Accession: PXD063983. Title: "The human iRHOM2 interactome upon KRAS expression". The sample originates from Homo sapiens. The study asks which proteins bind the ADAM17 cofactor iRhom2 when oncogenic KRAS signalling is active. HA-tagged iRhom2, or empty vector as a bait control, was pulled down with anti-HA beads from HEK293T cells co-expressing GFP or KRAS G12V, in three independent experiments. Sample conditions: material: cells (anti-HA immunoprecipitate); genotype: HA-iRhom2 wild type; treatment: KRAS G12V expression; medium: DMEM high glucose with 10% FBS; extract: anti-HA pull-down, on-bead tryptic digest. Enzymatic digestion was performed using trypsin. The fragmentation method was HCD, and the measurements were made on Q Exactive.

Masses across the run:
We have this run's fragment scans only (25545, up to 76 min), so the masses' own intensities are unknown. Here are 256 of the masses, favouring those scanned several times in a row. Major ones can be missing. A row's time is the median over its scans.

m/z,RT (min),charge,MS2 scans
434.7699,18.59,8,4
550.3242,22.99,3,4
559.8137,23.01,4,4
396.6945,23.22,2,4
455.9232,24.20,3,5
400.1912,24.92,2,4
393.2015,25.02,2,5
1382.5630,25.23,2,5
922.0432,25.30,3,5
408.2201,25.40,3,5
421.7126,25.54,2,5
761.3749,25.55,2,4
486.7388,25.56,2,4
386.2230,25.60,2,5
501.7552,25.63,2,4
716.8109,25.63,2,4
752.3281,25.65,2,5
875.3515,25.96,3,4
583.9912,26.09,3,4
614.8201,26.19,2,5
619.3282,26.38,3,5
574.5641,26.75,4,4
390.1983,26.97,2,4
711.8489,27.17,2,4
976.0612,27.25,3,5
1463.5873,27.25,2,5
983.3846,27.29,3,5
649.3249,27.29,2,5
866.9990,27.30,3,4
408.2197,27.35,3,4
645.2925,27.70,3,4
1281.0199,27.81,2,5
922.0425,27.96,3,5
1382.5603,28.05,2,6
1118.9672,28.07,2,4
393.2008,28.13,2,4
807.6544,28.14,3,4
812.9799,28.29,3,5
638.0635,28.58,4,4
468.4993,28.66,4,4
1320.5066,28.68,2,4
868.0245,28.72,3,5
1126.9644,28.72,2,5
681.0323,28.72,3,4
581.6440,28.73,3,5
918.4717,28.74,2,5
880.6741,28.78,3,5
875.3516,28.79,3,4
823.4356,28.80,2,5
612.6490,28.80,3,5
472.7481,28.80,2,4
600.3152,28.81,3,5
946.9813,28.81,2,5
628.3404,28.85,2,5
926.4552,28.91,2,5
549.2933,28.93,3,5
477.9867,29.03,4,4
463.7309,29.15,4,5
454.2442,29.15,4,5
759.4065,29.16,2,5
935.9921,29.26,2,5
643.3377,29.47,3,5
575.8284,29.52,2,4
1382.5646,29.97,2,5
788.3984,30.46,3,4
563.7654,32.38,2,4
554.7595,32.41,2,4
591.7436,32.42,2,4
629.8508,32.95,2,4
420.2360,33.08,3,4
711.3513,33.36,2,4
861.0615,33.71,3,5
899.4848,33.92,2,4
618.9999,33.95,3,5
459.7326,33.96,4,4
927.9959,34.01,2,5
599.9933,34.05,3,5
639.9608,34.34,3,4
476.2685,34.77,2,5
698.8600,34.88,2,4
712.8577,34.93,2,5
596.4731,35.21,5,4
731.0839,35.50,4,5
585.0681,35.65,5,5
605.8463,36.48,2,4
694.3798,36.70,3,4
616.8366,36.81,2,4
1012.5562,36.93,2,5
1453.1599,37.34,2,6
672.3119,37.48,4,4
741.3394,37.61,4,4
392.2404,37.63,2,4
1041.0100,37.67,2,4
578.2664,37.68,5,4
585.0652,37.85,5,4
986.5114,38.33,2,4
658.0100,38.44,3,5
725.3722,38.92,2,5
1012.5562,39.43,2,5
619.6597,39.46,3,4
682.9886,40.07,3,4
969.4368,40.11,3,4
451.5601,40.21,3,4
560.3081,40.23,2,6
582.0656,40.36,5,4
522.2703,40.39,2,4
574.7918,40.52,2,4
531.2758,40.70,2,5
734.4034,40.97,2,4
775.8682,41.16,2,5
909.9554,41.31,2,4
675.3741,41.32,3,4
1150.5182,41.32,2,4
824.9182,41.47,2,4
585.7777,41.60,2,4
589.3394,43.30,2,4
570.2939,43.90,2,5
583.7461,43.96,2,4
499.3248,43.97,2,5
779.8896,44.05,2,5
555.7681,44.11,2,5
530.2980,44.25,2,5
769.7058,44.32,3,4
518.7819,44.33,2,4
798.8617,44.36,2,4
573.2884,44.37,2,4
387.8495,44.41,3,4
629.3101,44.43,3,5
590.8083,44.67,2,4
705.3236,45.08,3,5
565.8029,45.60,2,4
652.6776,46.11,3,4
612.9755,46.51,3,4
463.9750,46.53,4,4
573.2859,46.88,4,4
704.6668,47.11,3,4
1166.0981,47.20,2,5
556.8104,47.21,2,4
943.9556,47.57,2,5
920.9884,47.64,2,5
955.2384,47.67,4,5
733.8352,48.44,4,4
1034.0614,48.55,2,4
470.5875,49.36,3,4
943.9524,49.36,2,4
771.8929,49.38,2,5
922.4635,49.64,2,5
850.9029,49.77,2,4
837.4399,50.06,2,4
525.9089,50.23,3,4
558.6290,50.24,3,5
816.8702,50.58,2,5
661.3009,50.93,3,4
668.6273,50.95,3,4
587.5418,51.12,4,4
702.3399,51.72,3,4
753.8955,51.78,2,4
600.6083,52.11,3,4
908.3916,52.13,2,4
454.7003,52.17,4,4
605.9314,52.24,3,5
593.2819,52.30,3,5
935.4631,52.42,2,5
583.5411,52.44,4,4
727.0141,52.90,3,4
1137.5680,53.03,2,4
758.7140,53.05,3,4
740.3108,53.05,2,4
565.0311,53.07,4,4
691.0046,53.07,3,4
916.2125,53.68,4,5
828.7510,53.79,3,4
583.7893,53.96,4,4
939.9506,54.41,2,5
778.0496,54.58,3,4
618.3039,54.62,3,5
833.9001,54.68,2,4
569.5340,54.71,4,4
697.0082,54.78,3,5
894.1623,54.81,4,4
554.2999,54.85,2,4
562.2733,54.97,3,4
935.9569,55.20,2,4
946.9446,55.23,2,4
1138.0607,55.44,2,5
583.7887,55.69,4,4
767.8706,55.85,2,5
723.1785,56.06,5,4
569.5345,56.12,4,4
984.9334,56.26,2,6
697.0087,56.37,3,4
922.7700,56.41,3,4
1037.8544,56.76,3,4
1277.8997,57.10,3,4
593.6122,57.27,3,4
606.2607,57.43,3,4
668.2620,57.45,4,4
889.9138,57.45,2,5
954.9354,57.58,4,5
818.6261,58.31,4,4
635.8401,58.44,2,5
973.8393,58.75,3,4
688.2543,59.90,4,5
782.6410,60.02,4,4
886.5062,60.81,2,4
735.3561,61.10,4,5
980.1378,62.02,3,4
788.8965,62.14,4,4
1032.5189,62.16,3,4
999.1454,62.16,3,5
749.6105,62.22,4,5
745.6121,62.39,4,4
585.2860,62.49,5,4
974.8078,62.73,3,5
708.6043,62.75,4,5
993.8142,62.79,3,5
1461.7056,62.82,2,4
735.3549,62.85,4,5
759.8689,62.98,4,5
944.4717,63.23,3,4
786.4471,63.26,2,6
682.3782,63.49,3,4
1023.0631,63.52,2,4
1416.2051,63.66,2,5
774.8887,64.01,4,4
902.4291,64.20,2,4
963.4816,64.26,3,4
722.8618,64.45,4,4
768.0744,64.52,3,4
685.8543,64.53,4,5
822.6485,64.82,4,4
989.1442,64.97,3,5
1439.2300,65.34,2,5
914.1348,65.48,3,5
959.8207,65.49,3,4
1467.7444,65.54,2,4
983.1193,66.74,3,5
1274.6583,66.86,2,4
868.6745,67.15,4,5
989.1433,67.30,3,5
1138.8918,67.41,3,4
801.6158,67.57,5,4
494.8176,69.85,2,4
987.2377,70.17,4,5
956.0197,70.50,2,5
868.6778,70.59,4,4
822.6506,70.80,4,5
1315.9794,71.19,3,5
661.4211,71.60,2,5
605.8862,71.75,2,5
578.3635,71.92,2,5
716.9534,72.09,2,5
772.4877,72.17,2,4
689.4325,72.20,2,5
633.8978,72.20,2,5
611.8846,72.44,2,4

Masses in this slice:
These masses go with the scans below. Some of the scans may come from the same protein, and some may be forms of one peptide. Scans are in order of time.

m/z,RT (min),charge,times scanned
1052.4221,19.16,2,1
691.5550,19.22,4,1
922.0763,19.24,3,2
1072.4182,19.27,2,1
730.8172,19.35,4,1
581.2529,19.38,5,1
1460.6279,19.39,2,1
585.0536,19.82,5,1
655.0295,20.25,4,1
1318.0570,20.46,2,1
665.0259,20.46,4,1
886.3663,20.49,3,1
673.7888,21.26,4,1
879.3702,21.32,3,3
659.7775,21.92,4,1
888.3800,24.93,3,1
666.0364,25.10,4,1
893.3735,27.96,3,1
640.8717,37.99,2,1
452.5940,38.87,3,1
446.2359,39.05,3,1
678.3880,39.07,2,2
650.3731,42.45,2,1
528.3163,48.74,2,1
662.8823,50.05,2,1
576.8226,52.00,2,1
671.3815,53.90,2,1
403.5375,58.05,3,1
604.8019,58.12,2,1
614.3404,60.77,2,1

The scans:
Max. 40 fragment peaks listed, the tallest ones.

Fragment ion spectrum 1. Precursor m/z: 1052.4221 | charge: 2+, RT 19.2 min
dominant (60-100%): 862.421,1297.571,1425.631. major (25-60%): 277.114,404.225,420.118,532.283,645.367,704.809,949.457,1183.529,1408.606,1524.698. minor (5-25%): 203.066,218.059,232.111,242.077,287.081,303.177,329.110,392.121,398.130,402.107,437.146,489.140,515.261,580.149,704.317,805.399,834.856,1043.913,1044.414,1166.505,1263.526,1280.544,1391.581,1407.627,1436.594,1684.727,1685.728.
Peak identities: 303.18 is y2 | 404.23 is y3 | 532.28 is y4 | 645.37 is y5 | 805.40 is y6 | 862.42 is y7 | 949.46 is y8 | 1183.53 is y10 | 1297.57 is y11 | 1425.63 is y12 | 1524.70 is y13 | 1684.73 is y14 | 203.07 is b2 | 420.12 is b4 | 580.15 is b5 | 515.26 is y4-NH3 | 1166.51 is y10-NH3 | 1280.54 is y11-NH3 | 1407.63 is y12-H2O | 1408.61 is y12-NH3 | 704.32 is y12-H2O++ | 704.81 is y12-NH3++ | 242.08 is b3-H2O | 402.11 is b4-H2O | 392.12 is a4 | 1043.91 is precursor-NH3++ | 218.06 is internal-GC(+57.02) | 1044.41 is precursor-NH3++ iso1 | 1685.73 is y14 iso1
Assignment: DSGC(+57.02)C(+57.02)VQND(-18.01)HSGC(+57.02)IQTQR, good
From: Inactive rhomboid protein 2 (RHBDF2, Q6PJF5)

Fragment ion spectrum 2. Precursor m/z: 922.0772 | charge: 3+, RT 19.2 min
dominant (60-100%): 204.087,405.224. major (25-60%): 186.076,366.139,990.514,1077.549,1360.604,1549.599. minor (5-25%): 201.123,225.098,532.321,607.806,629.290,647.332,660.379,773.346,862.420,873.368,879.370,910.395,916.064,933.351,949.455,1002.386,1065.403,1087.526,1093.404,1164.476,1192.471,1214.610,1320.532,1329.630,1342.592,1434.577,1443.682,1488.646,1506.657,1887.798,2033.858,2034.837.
Peak identities: 532.32 is y4 | 660.38 is y5 | 990.51 is y8 | 1077.55 is y9 | 1214.61 is y10 | 607.81 is y10++ | 1329.63 is y11 | 1443.68 is y12 | 629.29 is b5 | 773.35 is b7 | 1093.40 is b9 | 1192.47 is b10 | 1320.53 is b11 | 1434.58 is b12 | 1549.60 is b13 | 201.12 is a2 | 1065.40 is a9 | 1164.48 is a10 | 916.06 is precursor-NH3+++
Assignment: DLERDSGC(+57.02)C(+57.02)VQNDHSGC(+57.02)IQTQRK as its M+1 isotope, firm
From: Inactive rhomboid protein 2 (RHBDF2, Q6PJF5)

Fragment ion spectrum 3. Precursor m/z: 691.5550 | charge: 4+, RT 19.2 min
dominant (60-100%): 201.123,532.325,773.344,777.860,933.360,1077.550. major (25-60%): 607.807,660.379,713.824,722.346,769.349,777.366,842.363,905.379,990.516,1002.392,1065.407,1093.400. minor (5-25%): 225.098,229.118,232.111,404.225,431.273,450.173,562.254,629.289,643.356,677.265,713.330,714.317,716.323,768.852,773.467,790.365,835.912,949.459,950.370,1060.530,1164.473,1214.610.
Peak identities: 431.27 is y3 | 532.33 is y4 | 660.38 is y5 | 773.47 is y6 | 990.52 is y8 | 1077.55 is y9 | 1214.61 is y10 | 607.81 is y10++ | 722.35 is y12++ | 835.91 is y14++ | 229.12 is b2 | 629.29 is b5 | 716.32 is b6 | 773.34 is b7 | 1093.40 is b9 | 643.36 is y5-NH3 | 1060.53 is y9-NH3 | 713.33 is y12-H2O++ | 713.82 is y12-NH3++ | 777.37 is y13-H2O++ | 777.86 is y13-NH3++ | 201.12 is a2 | 1065.41 is a9 | 225.10 is internal-HS
Assignment: DLERDSGC(+57.02)C(+57.02)VQNDHSGC(+57.02)IQTQRK, firm
From: Inactive rhomboid protein 2 (RHBDF2, Q6PJF5)

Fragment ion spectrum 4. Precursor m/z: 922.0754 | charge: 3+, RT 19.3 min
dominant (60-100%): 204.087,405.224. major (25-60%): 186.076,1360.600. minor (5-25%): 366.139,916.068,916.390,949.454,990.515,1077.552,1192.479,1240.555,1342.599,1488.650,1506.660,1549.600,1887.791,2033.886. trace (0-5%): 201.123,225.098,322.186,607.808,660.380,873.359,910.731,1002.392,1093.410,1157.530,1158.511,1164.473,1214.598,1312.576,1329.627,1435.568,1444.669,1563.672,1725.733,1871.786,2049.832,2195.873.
Peak identities: 660.38 is y5 | 990.52 is y8 | 1077.55 is y9 | 1214.60 is y10 | 607.81 is y10++ | 1329.63 is y11 | 1093.41 is b9 | 1192.48 is b10 | 1549.60 is b13 | 201.12 is a2 | 1164.47 is a10 | 916.07 is precursor-NH3+++
Assignment: DLERDSGC(+57.02)C(+57.02)VQNDHSGC(+57.02)IQTQRK as its M+1 isotope, fair; or DLERDSGC(+57.02)C(+57.02)VQN(+0.98)DHSGC(+57.02)IQTQRK, speculative
The 1 Da shift has two readings: isotope or deamidation.
From: Inactive rhomboid protein 2 (RHBDF2, Q6PJF5)

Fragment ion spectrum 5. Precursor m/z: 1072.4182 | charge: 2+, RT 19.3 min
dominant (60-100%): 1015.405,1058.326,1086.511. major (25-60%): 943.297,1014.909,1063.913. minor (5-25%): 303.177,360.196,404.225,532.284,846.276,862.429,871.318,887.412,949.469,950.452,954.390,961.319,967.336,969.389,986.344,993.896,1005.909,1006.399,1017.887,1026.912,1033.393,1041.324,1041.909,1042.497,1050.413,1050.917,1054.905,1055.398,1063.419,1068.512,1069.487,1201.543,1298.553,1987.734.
Peak identities: 303.18 is y2 | 404.23 is y3 | 532.28 is y4 | 862.43 is y7 | 1086.51 is y9 | 1201.54 is y10 | 943.30 is b8 | 1058.33 is b9 | 1068.51 is y9-H2O | 1069.49 is y9-NH3 | 1298.55 is y11-NH3 | 1063.42 is precursor-H2O++ | 1063.91 is precursor-NH3++
Assignment: DSGC(+57.02)C(+57.02)VQNDHSGC(+57.02)IQTQR and a sodium ion in place of a proton (+21.982 Da), position not fixed by the fragments, tentative
From: Inactive rhomboid protein 2 (RHBDF2, Q6PJF5), if the peptide is right

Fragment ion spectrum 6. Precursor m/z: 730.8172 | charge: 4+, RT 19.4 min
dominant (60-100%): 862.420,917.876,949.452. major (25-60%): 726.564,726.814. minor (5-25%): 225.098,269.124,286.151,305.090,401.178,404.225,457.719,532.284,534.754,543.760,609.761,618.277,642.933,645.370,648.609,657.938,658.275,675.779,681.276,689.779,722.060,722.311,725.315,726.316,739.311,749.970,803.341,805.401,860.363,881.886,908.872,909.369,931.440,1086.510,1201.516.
Relative to scan 1, the neutral mass is about 816.41 Da heavier. Recurring here: scan 1's y3, y4, y5, y6, y7 and y8.
Peak identities: 404.23 is y3 | 532.28 is y4 | 645.37 is y5 | 805.40 is y6 | 862.42 is y7 | 949.45 is y8 | 1086.51 is y9 | 543.76 is y9++ | 286.15 is b2 | 401.18 is b3 | 457.72 is b7++ | 609.76 is b10++ | 689.78 is b11++ | 739.31 is b12++ | 803.34 is b13++ | 860.36 is b14++ | 917.88 is b15++ | 657.94 is b16+++ | 931.44 is y8-H2O | 534.75 is y9-H2O++ | 269.12 is b2-NH3 | 908.87 is b15-H2O++ | 909.37 is b15-NH3++ | 726.32 is precursor-H2O++++ | 726.56 is precursor-NH3++++ | 225.10 is internal-HS | 305.09 is internal-SGC(+57.02) | 658.28 is b16+++ iso1 | 726.81 is precursor-NH3++++ iso1
Assignment: ERDLERDSGC(+57.02)C(+57.02)VQNDHSGC(+57.02)IQTQR, firm
From: Inactive rhomboid protein 2 (RHBDF2, Q6PJF5)

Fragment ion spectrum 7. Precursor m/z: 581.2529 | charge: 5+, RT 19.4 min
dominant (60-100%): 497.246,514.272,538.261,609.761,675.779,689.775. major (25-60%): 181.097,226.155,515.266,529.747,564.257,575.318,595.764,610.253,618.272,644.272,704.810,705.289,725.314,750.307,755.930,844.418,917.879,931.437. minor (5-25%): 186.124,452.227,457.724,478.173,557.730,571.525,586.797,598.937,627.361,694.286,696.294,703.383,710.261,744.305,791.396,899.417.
Peak identities: 627.36 is y5 | 844.42 is y7 | 931.44 is y8 | 514.27 is b4 | 457.72 is b7++ | 529.75 is b9++ | 609.76 is b10++ | 689.78 is b11++ | 917.88 is b15++ | 497.25 is y4-NH3 | 704.81 is y12-NH3++
Assignment: ERDLERDSGC(+57.02)C(+57.02)VQNDHSGC(+57.02)IQT(-18.01)QR, speculative
From: Inactive rhomboid protein 2 (RHBDF2, Q6PJF5), if the peptide is right

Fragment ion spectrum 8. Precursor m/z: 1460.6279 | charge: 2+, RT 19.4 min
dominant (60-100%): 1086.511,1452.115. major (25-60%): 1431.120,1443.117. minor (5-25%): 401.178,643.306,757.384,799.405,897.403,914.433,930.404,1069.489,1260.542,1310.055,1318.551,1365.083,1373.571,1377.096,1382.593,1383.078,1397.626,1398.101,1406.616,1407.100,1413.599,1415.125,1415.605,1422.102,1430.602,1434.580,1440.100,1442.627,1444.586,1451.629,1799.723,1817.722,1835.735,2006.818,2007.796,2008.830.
Peak identities: 1086.51 is y9 | 2006.82 is y17 | 1260.54 is y21++ | 401.18 is b3 | 643.31 is b5 | 799.41 is b6 | 914.43 is b7 | 1373.57 is b23++ | 1069.49 is y9-NH3 | 897.40 is b7-NH3 | 1817.72 is b15-NH3 | 1451.63 is precursor-H2O++ | 1452.12 is precursor-NH3++
Assignment: ERDLERDSGC(+57.02)C(+57.02)VQNDHSGC(+57.02)IQTQR, good
From: Inactive rhomboid protein 2 (RHBDF2, Q6PJF5)

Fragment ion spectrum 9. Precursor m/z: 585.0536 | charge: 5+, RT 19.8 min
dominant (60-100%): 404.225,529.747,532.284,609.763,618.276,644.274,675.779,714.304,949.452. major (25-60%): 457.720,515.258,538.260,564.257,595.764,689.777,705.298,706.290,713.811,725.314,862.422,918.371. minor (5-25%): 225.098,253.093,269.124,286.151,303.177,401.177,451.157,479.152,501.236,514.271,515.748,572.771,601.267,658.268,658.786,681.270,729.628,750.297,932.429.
Relative to scan 6, this peptide measures about 0.99 Da heavier. Shared peaks include that scan's b3, b7++, b10++, b11++, y3, y4, y7 and y8. Moved by the same mass, divided by the ion's charge: scan 6's b15++ to 918.37, b16+++ to 658.27.
Peak identities: 303.18 is y2 | 404.23 is y3 | 532.28 is y4 | 862.42 is y7 | 949.45 is y8 | 601.27 is y10++ | 658.79 is y11++ | 286.15 is b2 | 401.18 is b3 | 457.72 is b7++ | 501.24 is b8++ | 529.75 is b9++ | 609.76 is b10++ | 689.78 is b11++ | 918.37 is b15++ | 658.27 is b16+++ | 706.29 is b18+++ | 514.27 is y4-H2O | 515.26 is y4-NH3 | 932.43 is y8-NH3 | 713.81 is y12-H2O++ | 714.30 is y12-NH3++ | 269.12 is b2-NH3 | 681.27 is b11-NH3++ | 225.10 is internal-HS | 253.09 is internal-DH
Assignment: ERDLERDSGC(+57.02)C(+57.02)VQN(+0.98)DHSGC(+57.02)IQTQR, good; or ERDLERDSGC(+57.02)C(+57.02)VQ(+0.98)NDHSGC(+57.02)IQTQR, speculative
The fragments leave the site open.
From: Inactive rhomboid protein 2 (RHBDF2, Q6PJF5)

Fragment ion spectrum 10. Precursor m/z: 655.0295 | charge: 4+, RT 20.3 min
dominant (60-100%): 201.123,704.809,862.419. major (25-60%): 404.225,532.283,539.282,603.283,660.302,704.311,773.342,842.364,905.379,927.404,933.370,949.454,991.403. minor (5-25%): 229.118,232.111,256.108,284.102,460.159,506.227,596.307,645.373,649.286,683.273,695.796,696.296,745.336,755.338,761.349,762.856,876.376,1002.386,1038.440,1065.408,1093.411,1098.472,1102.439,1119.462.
Peak identities: 404.23 is y3 | 532.28 is y4 | 645.37 is y5 | 862.42 is y7 | 949.45 is y8 | 649.29 is y11++ | 762.86 is y13++ | 229.12 is b2 | 773.34 is b7 | 933.37 is b8 | 1093.41 is b9 | 704.31 is y12-H2O++ | 704.81 is y12-NH3++ | 755.34 is b7-H2O | 201.12 is a2 | 905.38 is a8 | 1065.41 is a9
Assignment: DLERDSGC(+57.02)C(+57.02)VQND(-18.01)HSGC(+57.02)IQTQR, speculative
From: Inactive rhomboid protein 2 (RHBDF2, Q6PJF5), if the peptide is right

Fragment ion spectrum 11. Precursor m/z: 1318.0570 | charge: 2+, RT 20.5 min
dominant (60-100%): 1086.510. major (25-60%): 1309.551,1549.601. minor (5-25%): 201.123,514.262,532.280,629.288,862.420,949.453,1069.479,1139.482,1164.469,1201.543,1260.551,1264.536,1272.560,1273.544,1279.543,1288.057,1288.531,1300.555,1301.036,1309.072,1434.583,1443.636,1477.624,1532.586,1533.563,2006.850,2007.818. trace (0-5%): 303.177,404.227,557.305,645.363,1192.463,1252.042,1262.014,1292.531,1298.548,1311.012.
Against scan 3, the neutral mass is about 128.09 Da lighter. Recurring here: scan 3's b5. Shifted by that mass: that scan's y3 to 303.18 (y2 here), y4 to 404.23 (y3 here), y5 to 532.28 (y4 here), y6 to 645.36 (y5 here), y8 to 862.42 (y7 here).
Peak identities: 303.18 is y2 | 404.23 is y3 | 532.28 is y4 | 645.36 is y5 | 862.42 is y7 | 949.45 is y8 | 1086.51 is y9 | 1201.54 is y10 | 1443.64 is y12 | 2006.85 is y17 | 1139.48 is y19++ | 1260.55 is y21++ | 514.26 is b4 | 629.29 is b5 | 1192.46 is b10 | 1434.58 is b12 | 1549.60 is b13 | 1069.48 is y9-NH3 | 1298.55 is y11-NH3 | 1252.04 is y21-NH3++ | 1532.59 is b13-NH3 | 201.12 is a2 | 1309.07 is precursor-H2O++ | 1309.55 is precursor-NH3++
Assignment: DLERDSGC(+57.02)C(+57.02)VQNDHSGC(+57.02)IQTQR, firm
From: Inactive rhomboid protein 2 (RHBDF2, Q6PJF5)

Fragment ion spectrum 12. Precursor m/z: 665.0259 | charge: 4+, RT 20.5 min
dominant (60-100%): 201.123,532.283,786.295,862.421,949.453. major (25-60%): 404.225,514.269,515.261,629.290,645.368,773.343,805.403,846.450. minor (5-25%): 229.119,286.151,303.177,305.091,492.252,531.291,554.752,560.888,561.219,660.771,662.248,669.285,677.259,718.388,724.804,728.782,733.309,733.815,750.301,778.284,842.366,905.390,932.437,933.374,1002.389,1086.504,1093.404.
Compared with scan 11, the neutral mass is about 21.98 Da heavier. Shared peaks include that scan's b5, y2, y3, y4, y5, y7, y8 and y9.
Peak identities: 303.18 is y2 | 404.23 is y3 | 532.28 is y4 | 645.37 is y5 | 805.40 is y6 | 862.42 is y7 | 949.45 is y8 | 1086.50 is y9 | 669.29 is y11++ | 733.31 is y12++ | 229.12 is b2 | 629.29 is b5 | 773.34 is b7 | 933.37 is b8 | 1093.40 is b9 | 660.77 is b11++ | 786.30 is b13++ | 286.15 is y2-NH3 | 515.26 is y4-NH3 | 724.80 is y12-NH3++ | 201.12 is a2 | 305.09 is internal-SGC(+57.02) | 733.82 is y12++ iso1
Assignment: DLERDSGC(+57.02)C(+57.02)VQNDHSGC(+57.02)IQTQR and a sodium ion in place of a proton (+21.982 Da), position not fixed by the fragments, good
From: Inactive rhomboid protein 2 (RHBDF2, Q6PJF5)

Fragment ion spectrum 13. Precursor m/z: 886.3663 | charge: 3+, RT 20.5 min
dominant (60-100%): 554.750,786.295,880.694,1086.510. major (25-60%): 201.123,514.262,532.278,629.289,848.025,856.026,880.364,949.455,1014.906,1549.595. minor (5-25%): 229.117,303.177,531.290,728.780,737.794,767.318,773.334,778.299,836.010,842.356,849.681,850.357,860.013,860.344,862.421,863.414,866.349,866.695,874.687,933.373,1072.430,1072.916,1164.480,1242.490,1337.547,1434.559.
The same neutral mass as scan 12, at another charge and at about the same time. Recurring here: that scan's b7, b8, b13++, y2, y4, y7, y8 and y9.
Peak identities: 303.18 is y2 | 532.28 is y4 | 862.42 is y7 | 949.46 is y8 | 1086.51 is y9 | 1337.55 is y11 | 1014.91 is y17++ | 1072.43 is y18++ | 767.32 is y19+++ | 848.03 is y21+++ | 229.12 is b2 | 514.26 is b4 | 629.29 is b5 | 773.33 is b7 | 933.37 is b8 | 1434.56 is b12 | 786.30 is b13++ | 201.12 is a2 | 880.36 is precursor-H2O+++ | 880.69 is precursor-NH3+++
Assignment: DLERDSGC(+57.02)C(+57.02)VQNDHSGC(+57.02)IQTQR, carrying a sodium ion in place of a proton (+21.982 Da) at an undetermined site, good
From: Inactive rhomboid protein 2 (RHBDF2, Q6PJF5)

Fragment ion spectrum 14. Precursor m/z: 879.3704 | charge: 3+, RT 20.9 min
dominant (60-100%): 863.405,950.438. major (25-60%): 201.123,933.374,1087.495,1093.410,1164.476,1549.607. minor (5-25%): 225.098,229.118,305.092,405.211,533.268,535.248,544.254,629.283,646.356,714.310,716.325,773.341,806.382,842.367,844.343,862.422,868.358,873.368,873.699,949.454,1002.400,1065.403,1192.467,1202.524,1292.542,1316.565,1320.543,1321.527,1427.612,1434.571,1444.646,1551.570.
Compared with scan 11, this peptide measures about 0.99 Da heavier. Recurring here: scan 11's b5, b10, b12 and b13. Moved by the same mass: scan 11's y3 to 405.21, y4 to 533.27, y5 to 646.36, y7 to 863.41, y8 to 950.44.
Peak identities: 405.21 is y3 | 533.27 is y4 | 646.36 is y5 | 806.38 is y6 | 863.41 is y7 | 950.44 is y8 | 1087.50 is y9 | 544.25 is y9++ | 1202.52 is y10 | 1316.57 is y11 | 1444.65 is y12 | 229.12 is b2 | 629.28 is b5 | 716.33 is b6 | 773.34 is b7 | 933.37 is b8 | 1093.41 is b9 | 1192.47 is b10 | 1320.54 is b11 | 1434.57 is b12 | 1549.61 is b13 | 535.25 is y9-H2O++ | 1427.61 is y12-NH3 | 714.31 is y12-NH3++ | 201.12 is a2 | 1065.40 is a9 | 1164.48 is a10 | 1292.54 is a11 | 873.37 is precursor-H2O+++ | 873.70 is precursor-NH3+++ | 225.10 is internal-HS | 305.09 is internal-SGC(+57.02)
Assignment: DLERDSGC(+57.02)C(+57.02)VQNDHSGC(+57.02)IQTQ(+0.98)R, good; or DLERDSGC(+57.02)C(+57.02)VQNDHSGC(+57.02)IQ(+0.98)TQR, speculative
The fragments leave the site open.
From: Inactive rhomboid protein 2 (RHBDF2, Q6PJF5)

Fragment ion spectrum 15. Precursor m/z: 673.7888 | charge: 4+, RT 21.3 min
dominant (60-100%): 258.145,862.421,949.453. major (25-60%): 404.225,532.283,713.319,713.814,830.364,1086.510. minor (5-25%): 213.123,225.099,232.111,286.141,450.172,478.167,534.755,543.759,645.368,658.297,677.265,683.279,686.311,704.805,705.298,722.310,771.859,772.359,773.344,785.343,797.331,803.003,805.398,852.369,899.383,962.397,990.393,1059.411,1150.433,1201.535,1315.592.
Relative to scan 11, this peptide measures about 57.03 Da heavier. Shared peaks include scan 11's y3, y4, y5, y7, y8, y9 and y10. Shifted by that mass: scan 11's b5 to 686.31.
Peak identities: 404.23 is y3 | 532.28 is y4 | 645.37 is y5 | 805.40 is y6 | 862.42 is y7 | 949.45 is y8 | 1086.51 is y9 | 543.76 is y9++ | 1201.54 is y10 | 1315.59 is y11 | 658.30 is y11++ | 771.86 is y13++ | 803.00 is y20+++ | 286.14 is b2 | 686.31 is b5 | 773.34 is b6 | 830.36 is b7 | 990.39 is b8 | 1150.43 is b9 | 797.33 is b20+++ | 534.76 is y9-H2O++ | 713.32 is y12-H2O++ | 713.81 is y12-NH3++ | 258.15 is a2 | 962.40 is a8 | 225.10 is internal-HS | 772.36 is y13++ iso1
Assignment: (+57.02)-DLERDSGC(+57.02)C(+57.02)VQNDHSGC(+57.02)IQTQR, fair; or D(+57.02)LERDSGC(+57.02)C(+57.02)VQNDHSGC(+57.02)IQTQR, speculative
The fragments leave the site open.
From: Inactive rhomboid protein 2 (RHBDF2, Q6PJF5), if the peptide is right

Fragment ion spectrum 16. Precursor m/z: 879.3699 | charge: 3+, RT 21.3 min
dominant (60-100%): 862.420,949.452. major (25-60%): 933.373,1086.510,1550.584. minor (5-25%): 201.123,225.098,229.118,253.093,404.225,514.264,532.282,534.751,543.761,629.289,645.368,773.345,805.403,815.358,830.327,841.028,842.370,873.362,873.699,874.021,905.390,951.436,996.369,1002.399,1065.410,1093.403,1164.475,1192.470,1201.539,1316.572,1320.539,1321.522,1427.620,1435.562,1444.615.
The same precursor as scan 14 and at about the same time. A modification may sit on another residue here, which would move the fragments between the two sites. Shared peaks include scan 14's b5, b7, b8, b9, b10, b11, y11 and y12.
Peak identities: 404.23 is y3 | 532.28 is y4 | 645.37 is y5 | 805.40 is y6 | 862.42 is y7 | 949.45 is y8 | 1086.51 is y9 | 543.76 is y9++ | 1201.54 is y10 | 1316.57 is y11 | 1444.62 is y12 | 841.03 is y21+++ | 229.12 is b2 | 514.26 is b4 | 629.29 is b5 | 773.35 is b7 | 933.37 is b8 | 1093.40 is b9 | 1192.47 is b10 | 1320.54 is b11 | 1435.56 is b12 | 1550.58 is b13 | 996.37 is b17++ | 534.75 is y9-H2O++ | 201.12 is a2 | 1065.41 is a9 | 1164.48 is a10 | 873.36 is precursor-H2O+++ | 873.70 is precursor-NH3+++ | 225.10 is internal-HS | 253.09 is internal-DH
Assignment: DLERDSGC(+57.02)C(+57.02)VQN(+0.98)DHSGC(+57.02)IQTQR, good
From: Inactive rhomboid protein 2 (RHBDF2, Q6PJF5)

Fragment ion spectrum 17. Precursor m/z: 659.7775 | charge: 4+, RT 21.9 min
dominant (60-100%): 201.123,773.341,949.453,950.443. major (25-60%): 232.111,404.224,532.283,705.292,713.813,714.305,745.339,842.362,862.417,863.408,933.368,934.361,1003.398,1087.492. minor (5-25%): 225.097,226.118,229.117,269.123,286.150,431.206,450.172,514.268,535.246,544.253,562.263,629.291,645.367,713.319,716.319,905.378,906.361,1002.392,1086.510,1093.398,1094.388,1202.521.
Peak identities: 404.22 is y3 | 532.28 is y4 | 645.37 is y5 | 862.42 is y7 | 949.45 is y8 | 1086.51 is y9 | 229.12 is b2 | 629.29 is b5 | 716.32 is b6 | 773.34 is b7 | 933.37 is b8 | 1093.40 is b9 | 286.15 is y2-NH3 | 514.27 is y4-H2O | 535.25 is y9-NH3++ | 713.81 is y12-H2O++ | 714.31 is y12-NH3++ | 201.12 is a2 | 905.38 is a8 | 225.10 is internal-HS
Assignment: DLERDSGC(+57.02)C(+57.02)VQN(+0.98)DHSGC(+57.02)IQTQR, tentative; or DLERDSGC(+57.02)C(+57.02)VQ(+0.98)NDHSGC(+57.02)IQTQR, speculative; or DLERDSGC(+57.02)C(+57.02)VQNDHSGC(+57.02)IQTQR as its M+1 isotope, speculative
From: Inactive rhomboid protein 2 (RHBDF2, Q6PJF5), if the peptide is right

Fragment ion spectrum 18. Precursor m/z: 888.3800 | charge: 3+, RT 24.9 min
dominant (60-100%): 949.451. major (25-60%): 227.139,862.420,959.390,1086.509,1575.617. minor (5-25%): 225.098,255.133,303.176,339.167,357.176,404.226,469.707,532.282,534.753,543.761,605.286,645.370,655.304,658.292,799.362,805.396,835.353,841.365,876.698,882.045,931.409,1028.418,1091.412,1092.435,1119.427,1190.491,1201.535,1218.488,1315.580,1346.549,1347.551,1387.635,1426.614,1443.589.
Peak identities: 303.18 is y2 | 404.23 is y3 | 532.28 is y4 | 645.37 is y5 | 805.40 is y6 | 862.42 is y7 | 949.45 is y8 | 1086.51 is y9 | 543.76 is y9++ | 1201.54 is y10 | 1315.58 is y11 | 658.29 is y11++ | 534.75 is y9-H2O++ | 1426.61 is y12-NH3 | 225.10 is internal-HS
Assignment: (+27.99)-DLERDSGC(+57.02)C(+57.02)VQNDHSGC(+57.02)IQTQR, speculative; or DLERDS(+27.99)GC(+57.02)C(+57.02)VQNDHSGC(+57.02)IQTQR, speculative
The fragments leave the site open.
From: Inactive rhomboid protein 2 (RHBDF2, Q6PJF5), if the peptide is right

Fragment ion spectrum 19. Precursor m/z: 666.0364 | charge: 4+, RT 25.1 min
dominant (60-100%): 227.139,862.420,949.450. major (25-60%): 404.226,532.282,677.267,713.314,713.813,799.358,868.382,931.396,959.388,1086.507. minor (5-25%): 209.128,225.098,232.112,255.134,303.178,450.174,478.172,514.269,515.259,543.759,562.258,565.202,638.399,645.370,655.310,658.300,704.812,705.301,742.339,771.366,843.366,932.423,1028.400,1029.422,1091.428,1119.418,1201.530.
Against scan 11, this peptide measures about 26.02 Da heavier. Shared peaks include that scan's y2, y3, y4, y5, y7, y8, y9 and y10. Moved by the same mass: scan 11's b5 to 655.31.
Peak identities: 303.18 is y2 | 404.23 is y3 | 532.28 is y4 | 645.37 is y5 | 862.42 is y7 | 949.45 is y8 | 1086.51 is y9 | 543.76 is y9++ | 1201.53 is y10 | 658.30 is y11++ | 255.13 is b2 | 655.31 is b5 | 742.34 is b6 | 799.36 is b7 | 959.39 is b8 | 1119.42 is b9 | 514.27 is y4-H2O | 515.26 is y4-NH3 | 932.42 is y8-NH3 | 713.31 is y12-H2O++ | 713.81 is y12-NH3++ | 843.37 is y14-NH3++ | 227.14 is a2 | 771.37 is a7 | 931.40 is a8 | 1091.43 is a9 | 225.10 is internal-HS
Assignment: (+26.02)-DLERDSGC(+57.02)C(+57.02)VQNDHSGC(+57.02)IQTQR, good
From: Inactive rhomboid protein 2 (RHBDF2, Q6PJF5)

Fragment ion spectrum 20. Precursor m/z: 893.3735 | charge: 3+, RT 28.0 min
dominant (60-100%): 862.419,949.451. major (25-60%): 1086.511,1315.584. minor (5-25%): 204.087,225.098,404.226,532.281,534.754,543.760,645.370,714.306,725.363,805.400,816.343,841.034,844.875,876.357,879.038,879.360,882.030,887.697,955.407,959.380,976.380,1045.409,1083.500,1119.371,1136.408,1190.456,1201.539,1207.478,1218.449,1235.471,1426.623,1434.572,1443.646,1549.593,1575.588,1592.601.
Relative to scan 11, the neutral mass is about 43.00 Da heavier. Shared peaks include that scan's y3, y4, y5, y7, y8, y9, y10 and y12. Shifted by that mass: that scan's b10 to 1235.47, b13 to 1592.60.
Peak identities: 404.23 is y3 | 532.28 is y4 | 645.37 is y5 | 805.40 is y6 | 862.42 is y7 | 949.45 is y8 | 1086.51 is y9 | 543.76 is y9++ | 1201.54 is y10 | 1315.58 is y11 | 1443.65 is y12 | 816.34 is b7 | 976.38 is b8 | 1136.41 is b9 | 1235.47 is b10 | 1592.60 is b13 | 534.75 is y9-H2O++ | 1426.62 is y12-NH3 | 1119.37 is b9-NH3 | 1218.45 is b10-NH3 | 1575.59 is b13-NH3 | 1207.48 is a10 | 887.70 is precursor-NH3+++ | 225.10 is internal-HS
Assignment: (+43.01)-DLERDSGC(+57.02)C(+57.02)VQNDHSGC(+57.02)IQTQR, good
From: Inactive rhomboid protein 2 (RHBDF2, Q6PJF5)

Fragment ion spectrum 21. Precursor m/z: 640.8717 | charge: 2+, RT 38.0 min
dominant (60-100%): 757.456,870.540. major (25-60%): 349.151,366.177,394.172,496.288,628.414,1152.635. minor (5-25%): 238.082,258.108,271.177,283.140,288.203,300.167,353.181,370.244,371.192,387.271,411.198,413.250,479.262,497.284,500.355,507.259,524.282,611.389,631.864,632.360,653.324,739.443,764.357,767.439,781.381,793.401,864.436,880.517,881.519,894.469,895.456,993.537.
Peak identities: 288.20 is y2 | 387.27 is y3 | 500.36 is y4 | 628.41 is y5 | 757.46 is y6 | 870.54 is y7 | 1152.64 is y10 | 283.14 is b3 | 411.20 is b4 | 524.28 is b5 | 653.32 is b6 | 781.38 is b7 | 894.47 is b8 | 993.54 is b9 | 271.18 is y2-NH3 | 370.24 is y3-NH3 | 611.39 is y5-NH3 | 739.44 is y6-H2O | 394.17 is b4-NH3 | 507.26 is b5-NH3 | 764.36 is b7-NH3 | 496.29 is a5 | 631.86 is precursor-H2O++ | 632.36 is precursor-NH3++ | 258.11 is internal-EQ | 353.18 is internal-QIE-H2O | 371.19 is internal-QIE
Assignment: KD(-18.01)GQIEQLVLR, good
From: Inactive rhomboid protein 2 (RHBDF2, Q6PJF5)

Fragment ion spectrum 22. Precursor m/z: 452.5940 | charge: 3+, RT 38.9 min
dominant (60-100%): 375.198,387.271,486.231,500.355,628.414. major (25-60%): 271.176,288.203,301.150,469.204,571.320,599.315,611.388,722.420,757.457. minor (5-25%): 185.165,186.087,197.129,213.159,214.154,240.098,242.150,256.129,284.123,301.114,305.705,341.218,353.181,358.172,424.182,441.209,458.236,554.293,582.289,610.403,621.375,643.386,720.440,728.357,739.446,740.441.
Relative to scan 21, this peptide measures about 75.03 Da heavier. Shared peaks include that scan's y2, y3, y4, y5 and y6. Moved by the same mass: scan 21's b3 to 358.17, b4 to 486.23, b5 to 599.32, b6 to 728.36.
Peak identities: 288.20 is y2 | 387.27 is y3 | 500.36 is y4 | 628.41 is y5 | 757.46 is y6 | 301.15 is b2 | 358.17 is b3 | 486.23 is b4 | 599.32 is b5 | 728.36 is b6 | 271.18 is y2-NH3 | 611.39 is y5-NH3 | 739.45 is y6-H2O | 284.12 is b2-NH3 | 469.20 is b4-NH3 | 582.29 is b5-NH3 | 458.24 is a4 | 571.32 is a5 | 185.17 is internal-LV-CO | 186.09 is internal-GQ | 213.16 is internal-LV | 214.15 is internal-QI-CO | 242.15 is internal-QI | 301.11 is internal-DGQ | 341.22 is internal-QLV
Assignment: (+57.02)-KDGQIEQLVLR, tentative; or K(+57.02)DGQIEQLVLR, speculative
The fragments leave the site open.
From: Inactive rhomboid protein 2 (RHBDF2, Q6PJF5), if the peptide is right

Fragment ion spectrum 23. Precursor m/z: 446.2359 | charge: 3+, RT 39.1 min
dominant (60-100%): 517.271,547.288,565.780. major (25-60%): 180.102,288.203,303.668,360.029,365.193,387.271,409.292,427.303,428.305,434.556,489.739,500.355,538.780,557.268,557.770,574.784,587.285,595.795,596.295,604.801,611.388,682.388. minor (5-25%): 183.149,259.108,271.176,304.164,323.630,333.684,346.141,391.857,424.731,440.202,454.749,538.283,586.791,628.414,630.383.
Against scan 21, this peptide measures about 55.96 Da heavier. The peaks in common include scan 21's y2, y3, y4 and y5.
Peak identities: 288.20 is y2 | 387.27 is y3 | 500.36 is y4 | 628.41 is y5 | 454.75 is y7++ | 547.29 is y9++ | 365.19 is y9+++ | 604.80 is y10++ | 271.18 is y2-NH3 | 611.39 is y5-NH3 | 538.28 is y9-H2O++ | 538.78 is y9-NH3++ | 595.80 is y10-H2O++ | 346.14 is b6-H2O++ | 596.30 is y10-H2O++ iso1
Assignment: KDGQIEQLVLR with a calcium ion in place of two protons (+37.947 Da) (unlocalised), good
From: Inactive rhomboid protein 2 (RHBDF2, Q6PJF5)

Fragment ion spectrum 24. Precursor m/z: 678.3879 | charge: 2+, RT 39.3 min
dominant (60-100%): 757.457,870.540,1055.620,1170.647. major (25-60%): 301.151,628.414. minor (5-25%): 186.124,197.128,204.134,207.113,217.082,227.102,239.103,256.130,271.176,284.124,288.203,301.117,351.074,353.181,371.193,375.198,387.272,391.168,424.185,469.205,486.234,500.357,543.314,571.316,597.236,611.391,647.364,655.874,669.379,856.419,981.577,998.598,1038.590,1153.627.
Relative to scan 23, this peptide measures about 19.08 Da heavier. Shared peaks include that scan's y2, y3, y4 and y5.
Peak identities: 288.20 is y2 | 387.27 is y3 | 500.36 is y4 | 628.41 is y5 | 757.46 is y6 | 870.54 is y7 | 998.60 is y8 | 1055.62 is y9 | 1170.65 is y10 | 186.12 is b1 | 301.15 is b2 | 486.23 is b4 | 856.42 is b7 | 271.18 is y2-NH3 | 611.39 is y5-NH3 | 981.58 is y8-NH3 | 1038.59 is y9-NH3 | 1153.63 is y10-NH3 | 284.12 is b2-NH3 | 469.21 is b4-NH3 | 669.38 is precursor-H2O++ | 353.18 is internal-QIE-H2O | 371.19 is internal-QIE
Assignment: (+57.02)-KDGQIEQLVLR, good
From: Inactive rhomboid protein 2 (RHBDF2, Q6PJF5)

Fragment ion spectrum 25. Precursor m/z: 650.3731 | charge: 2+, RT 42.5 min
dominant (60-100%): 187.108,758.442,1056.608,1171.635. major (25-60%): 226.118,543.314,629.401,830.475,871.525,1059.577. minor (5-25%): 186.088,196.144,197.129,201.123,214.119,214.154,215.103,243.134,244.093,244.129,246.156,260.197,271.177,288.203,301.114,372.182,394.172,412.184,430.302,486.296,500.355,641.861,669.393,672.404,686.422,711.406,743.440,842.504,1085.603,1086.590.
Compared with scan 21, the neutral mass is about 19.00 Da heavier. Recurring here: scan 21's y2 and y4. Shifted by that mass: that scan's y10 to 1171.64.
Peak identities: 288.20 is y2 | 500.36 is y4 | 629.40 is y5 | 758.44 is y6 | 871.53 is y7 | 1056.61 is y9 | 1171.64 is y10 | 244.13 is b2 | 271.18 is y2-NH3 | 226.12 is b2-H2O | 412.18 is b4-NH3 | 641.86 is precursor-NH3++ | 186.09 is internal-GQ | 243.13 is internal-IE | 301.11 is internal-DGQ
Assignment: KDGQIEQ(+0.98)LVLR, firm
From: Inactive rhomboid protein 2 (RHBDF2, Q6PJF5)

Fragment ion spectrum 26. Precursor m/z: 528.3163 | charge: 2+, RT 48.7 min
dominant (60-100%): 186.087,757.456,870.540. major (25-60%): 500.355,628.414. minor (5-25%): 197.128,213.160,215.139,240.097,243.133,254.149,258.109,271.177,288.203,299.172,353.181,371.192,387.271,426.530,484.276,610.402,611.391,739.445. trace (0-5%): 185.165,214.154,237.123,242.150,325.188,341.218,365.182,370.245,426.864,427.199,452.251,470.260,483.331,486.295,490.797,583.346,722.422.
Relative to scan 24, this peptide measures about 300.14 Da lighter. Shared peaks include scan 24's y2, y3, y4, y5, y6 and y7. Shifted by that mass: scan 24's b4 to 186.09 (b2 here).
Peak identities: 288.20 is y2 | 387.27 is y3 | 500.36 is y4 | 628.41 is y5 | 757.46 is y6 | 870.54 is y7 | 186.09 is b2 | 299.17 is b3 | 370.25 is y3-NH3 | 483.33 is y4-NH3 | 611.39 is y5-NH3 | 739.45 is y6-H2O | 490.80 is y8-H2O++ | 271.18 is a3 | 185.17 is internal-LV-CO | 213.16 is internal-LV | 214.15 is internal-QI-CO | 215.14 is internal-IE-CO | 240.10 is internal-EQ-H2O | 242.15 is internal-QI | 243.13 is internal-IE | 258.11 is internal-EQ | 341.22 is internal-QLV | 353.18 is internal-QIE-H2O | 371.19 is internal-QIE | 470.26 is internal-EQLV | 484.28 is internal-IEQL
Assignment: GQIEQLVLR, firm
From: Inactive rhomboid protein 2 (RHBDF2, Q6PJF5)

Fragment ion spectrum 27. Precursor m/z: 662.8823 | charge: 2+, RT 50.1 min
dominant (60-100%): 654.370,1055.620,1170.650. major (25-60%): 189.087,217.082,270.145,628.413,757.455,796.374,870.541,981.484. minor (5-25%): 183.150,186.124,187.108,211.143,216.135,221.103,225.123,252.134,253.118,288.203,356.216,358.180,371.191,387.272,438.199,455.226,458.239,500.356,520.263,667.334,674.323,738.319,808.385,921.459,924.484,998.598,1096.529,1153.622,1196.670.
Against scan 24, this peptide measures about 31.01 Da lighter. Recurring here: scan 24's y3, y4, y5, y6, y7, y8, y9 and y10. Shifted by that mass: scan 24's b2 to 270.15, b4 to 455.23.
Peak identities: 288.20 is y2 | 387.27 is y3 | 500.36 is y4 | 628.41 is y5 | 757.46 is y6 | 870.54 is y7 | 998.60 is y8 | 1055.62 is y9 | 1170.65 is y10 | 270.15 is b2 | 455.23 is b4 | 1153.62 is y10-NH3 | 252.13 is b2-H2O | 253.12 is b2-NH3 | 438.20 is b4-NH3 | 808.39 is b7-NH3 | 921.46 is b8-NH3 | 654.37 is precursor-NH3++ | 371.19 is internal-QIE
Assignment: (+26.02)-KDGQIEQLVLR, good
From: Inactive rhomboid protein 2 (RHBDF2, Q6PJF5)

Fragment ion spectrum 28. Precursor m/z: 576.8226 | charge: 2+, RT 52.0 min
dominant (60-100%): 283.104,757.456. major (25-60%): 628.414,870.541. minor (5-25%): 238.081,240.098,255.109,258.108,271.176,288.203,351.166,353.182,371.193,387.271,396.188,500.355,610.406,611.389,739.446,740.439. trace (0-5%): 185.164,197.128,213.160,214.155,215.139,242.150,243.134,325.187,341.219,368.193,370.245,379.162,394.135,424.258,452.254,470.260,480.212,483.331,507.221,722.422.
Against scan 21, the neutral mass is about 128.10 Da lighter. Shared peaks include that scan's y2, y3, y4, y5, y6 and y7. Moved by the same mass: that scan's b4 to 283.10 (b3 here), b5 to 396.19 (b4 here).
Peak identities: 288.20 is y2 | 387.27 is y3 | 500.36 is y4 | 628.41 is y5 | 757.46 is y6 | 870.54 is y7 | 283.10 is b3 | 396.19 is b4 | 271.18 is y2-NH3 | 370.25 is y3-NH3 | 483.33 is y4-NH3 | 611.39 is y5-NH3 | 739.45 is y6-H2O | 379.16 is b4-NH3 | 507.22 is b5-H2O | 255.11 is a3 | 368.19 is a4 | 185.16 is internal-LV-CO | 213.16 is internal-LV | 214.16 is internal-QI-CO | 215.14 is internal-IE-CO | 240.10 is internal-EQ-H2O | 242.15 is internal-QI | 243.13 is internal-IE | 258.11 is internal-EQ | 341.22 is internal-QLV | 353.18 is internal-QIE-H2O | 371.19 is internal-QIE | 470.26 is internal-EQLV
Assignment: D(-18.01)GQIEQLVLR, good
From: Inactive rhomboid protein 2 (RHBDF2, Q6PJF5)

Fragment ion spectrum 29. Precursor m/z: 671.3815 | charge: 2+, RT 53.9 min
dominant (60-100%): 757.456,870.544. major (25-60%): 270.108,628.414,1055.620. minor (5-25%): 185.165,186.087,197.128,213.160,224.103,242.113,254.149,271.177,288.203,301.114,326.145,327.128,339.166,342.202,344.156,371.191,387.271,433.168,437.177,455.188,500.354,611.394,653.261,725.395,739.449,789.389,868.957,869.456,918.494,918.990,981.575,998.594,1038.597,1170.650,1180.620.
Compared with scan 24, this peptide measures about 14.01 Da lighter. The peaks in common include that scan's y3, y4, y5, y6, y7, y8, y9 and y10.
Peak identities: 288.20 is y2 | 387.27 is y3 | 500.35 is y4 | 628.41 is y5 | 757.46 is y6 | 870.54 is y7 | 998.59 is y8 | 1055.62 is y9 | 1170.65 is y10 | 344.16 is b3 | 271.18 is y2-NH3 | 739.45 is y6-H2O | 981.58 is y8-NH3 | 1038.60 is y9-NH3 | 270.11 is b2-NH3 | 326.15 is b3-H2O | 327.13 is b3-NH3 | 455.19 is b4-NH3 | 185.17 is internal-LV-CO | 186.09 is internal-GQ | 213.16 is internal-LV | 301.11 is internal-DGQ | 371.19 is internal-QIE
Assignment: (+43.01)-KDGQIEQLVLR, good
From: Inactive rhomboid protein 2 (RHBDF2, Q6PJF5)

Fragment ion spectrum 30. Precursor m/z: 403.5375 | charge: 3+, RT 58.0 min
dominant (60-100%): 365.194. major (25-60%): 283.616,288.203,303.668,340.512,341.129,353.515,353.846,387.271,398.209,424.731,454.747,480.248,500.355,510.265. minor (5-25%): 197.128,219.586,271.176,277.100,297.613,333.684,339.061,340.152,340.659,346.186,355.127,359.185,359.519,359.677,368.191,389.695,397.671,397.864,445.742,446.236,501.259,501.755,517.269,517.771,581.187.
Compared with scan 23, the neutral mass is about 128.10 Da lighter. Shared peaks include scan 23's y2, y3, y4, y7++ and y9+++.
Peak identities: 288.20 is y2 | 387.27 is y3 | 500.36 is y4 | 398.21 is y6++ | 454.75 is y7++ | 346.19 is y8+++ | 365.19 is y9+++ | 581.19 is b5 | 271.18 is y2-NH3 | 389.70 is y6-NH3++ | 445.74 is y7-H2O++ | 446.24 is y7-NH3++ | 510.27 is y8-NH3++ | 397.86 is precursor-NH3+++
Assignment: DGQIEQLVLR with a calcium ion in place of two protons (+37.947 Da) (unlocalised), good
From: Inactive rhomboid protein 2 (RHBDF2, Q6PJF5)

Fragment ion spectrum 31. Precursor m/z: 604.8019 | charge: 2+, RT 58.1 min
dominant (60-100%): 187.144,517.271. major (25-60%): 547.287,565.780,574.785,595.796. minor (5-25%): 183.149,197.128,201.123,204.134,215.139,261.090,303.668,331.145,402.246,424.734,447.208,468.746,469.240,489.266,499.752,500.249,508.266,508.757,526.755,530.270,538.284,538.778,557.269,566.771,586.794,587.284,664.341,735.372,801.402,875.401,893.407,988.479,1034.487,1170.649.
Peak identities: none
Assignment: no reliable match

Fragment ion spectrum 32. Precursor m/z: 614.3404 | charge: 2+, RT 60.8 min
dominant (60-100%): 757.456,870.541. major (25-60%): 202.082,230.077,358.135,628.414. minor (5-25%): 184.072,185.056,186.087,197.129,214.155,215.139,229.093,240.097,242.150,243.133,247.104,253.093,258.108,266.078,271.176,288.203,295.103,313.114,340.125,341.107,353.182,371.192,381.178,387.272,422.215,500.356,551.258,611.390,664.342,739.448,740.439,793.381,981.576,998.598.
Against scan 30, the neutral mass is about 19.08 Da heavier. Recurring here: that scan's y2, y3 and y4.
Peak identities: 288.20 is y2 | 387.27 is y3 | 500.36 is y4 | 628.41 is y5 | 757.46 is y6 | 870.54 is y7 | 998.60 is y8 | 230.08 is b2 | 358.14 is b3 | 271.18 is y2-NH3 | 611.39 is y5-NH3 | 739.45 is y6-H2O | 981.58 is y8-NH3 | 340.13 is b3-H2O | 341.11 is b3-NH3 | 202.08 is a2 | 186.09 is internal-GQ | 214.16 is internal-QI-CO | 215.14 is internal-IE-CO | 240.10 is internal-EQ-H2O | 242.15 is internal-QI | 243.13 is internal-IE | 258.11 is internal-EQ | 353.18 is internal-QIE-H2O | 371.19 is internal-QIE
Assignment: (+57.02)-DGQIEQLVLR, fair; or D(+57.02)GQIEQLVLR, speculative
The fragments leave the site open.
From: Inactive rhomboid protein 2 (RHBDF2, Q6PJF5), if the peptide is right

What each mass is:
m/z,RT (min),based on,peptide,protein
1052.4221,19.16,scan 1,DSGC(+57.02)C(+57.02)VQND(-18.01)HSGC(+57.02)IQTQR,RHBDF2
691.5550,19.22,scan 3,DLERDSGC(+57.02)C(+57.02)VQNDHSGC(+57.02)IQTQRK,RHBDF2
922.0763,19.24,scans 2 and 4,DLERDSGC(+57.02)C(+57.02)VQNDHSGC(+57.02)IQTQRK as its M+1 isotope,RHBDF2
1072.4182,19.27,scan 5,DSGC(+57.02)C(+57.02)VQNDHSGC(+57.02)IQTQR + a sodium ion in place of a proton (+21.982 Da) (site open) (only a guess),"RHBDF2, if the peptide is right"
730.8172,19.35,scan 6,ERDLERDSGC(+57.02)C(+57.02)VQNDHSGC(+57.02)IQTQR,RHBDF2
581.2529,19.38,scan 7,ERDLERDSGC(+57.02)C(+57.02)VQNDHSGC(+57.02)IQT(-18.01)QR (only a guess),"RHBDF2, if the peptide is right"
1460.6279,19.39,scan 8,ERDLERDSGC(+57.02)C(+57.02)VQNDHSGC(+57.02)IQTQR,RHBDF2
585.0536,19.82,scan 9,ERDLERDSGC(+57.02)C(+57.02)VQN(+0.98)DHSGC(+57.02)IQTQR (site uncertain),RHBDF2
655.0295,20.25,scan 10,DLERDSGC(+57.02)C(+57.02)VQND(-18.01)HSGC(+57.02)IQTQR (only a guess),"RHBDF2, if the peptide is right"
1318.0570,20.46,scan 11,DLERDSGC(+57.02)C(+57.02)VQNDHSGC(+57.02)IQTQR,RHBDF2
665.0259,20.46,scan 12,DLERDSGC(+57.02)C(+57.02)VQNDHSGC(+57.02)IQTQR with a sodium ion in place of a proton (+21.982 Da); the site is not settled,RHBDF2
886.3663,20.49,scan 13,"DLERDSGC(+57.02)C(+57.02)VQNDHSGC(+57.02)IQTQR plus a sodium ion in place of a proton (+21.982 Da), site not determined",RHBDF2
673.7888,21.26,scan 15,(+57.02)-DLERDSGC(+57.02)C(+57.02)VQNDHSGC(+57.02)IQTQR (uncertain),"RHBDF2, if the peptide is right"
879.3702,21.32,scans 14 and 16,DLERDSGC(+57.02)C(+57.02)VQN(+0.98)DHSGC(+57.02)IQTQR,RHBDF2
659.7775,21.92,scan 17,DLERDSGC(+57.02)C(+57.02)VQN(+0.98)DHSGC(+57.02)IQTQR (only a guess),"RHBDF2, if the peptide is right"
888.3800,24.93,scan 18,(+27.99)-DLERDSGC(+57.02)C(+57.02)VQNDHSGC(+57.02)IQTQR (only a guess),"RHBDF2, if the peptide is right"
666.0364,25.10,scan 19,(+26.02)-DLERDSGC(+57.02)C(+57.02)VQNDHSGC(+57.02)IQTQR,RHBDF2
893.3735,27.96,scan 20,(+43.01)-DLERDSGC(+57.02)C(+57.02)VQNDHSGC(+57.02)IQTQR,RHBDF2
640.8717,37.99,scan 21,KD(-18.01)GQIEQLVLR,RHBDF2
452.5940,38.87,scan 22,(+57.02)-KDGQIEQLVLR (uncertain),"RHBDF2, if the peptide is right"
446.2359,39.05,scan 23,"KDGQIEQLVLR, carrying a calcium ion in place of two protons (+37.947 Da) at an undetermined site",RHBDF2
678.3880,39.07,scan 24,(+57.02)-KDGQIEQLVLR,RHBDF2
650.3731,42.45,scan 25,KDGQIEQ(+0.98)LVLR,RHBDF2
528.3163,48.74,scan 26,GQIEQLVLR,RHBDF2
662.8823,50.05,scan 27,(+26.02)-KDGQIEQLVLR,RHBDF2
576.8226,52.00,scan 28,D(-18.01)GQIEQLVLR,RHBDF2
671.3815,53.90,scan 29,(+43.01)-KDGQIEQLVLR,RHBDF2
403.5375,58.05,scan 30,"DGQIEQLVLR and a calcium ion in place of two protons (+37.947 Da), position not fixed by the fragments",RHBDF2
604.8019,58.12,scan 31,unassigned,-
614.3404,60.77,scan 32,(+57.02)-DGQIEQLVLR (uncertain),"RHBDF2, if the peptide is right"

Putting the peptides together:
- Scans 1, 2, 3, 4, 6, 8, 9, 11, 12, 13, 14, 16, 19, 20, 21, 23, 24, 25, 26, 27, 28, 29 and 30: 7 peptides of Inactive rhomboid protein 2 (RHBDF2, Q6PJF5). These scans cover residues 479-514 of its 856 residues. Scans 5, 7, 10, 15, 17, 18, 22 and 32 may belong here too.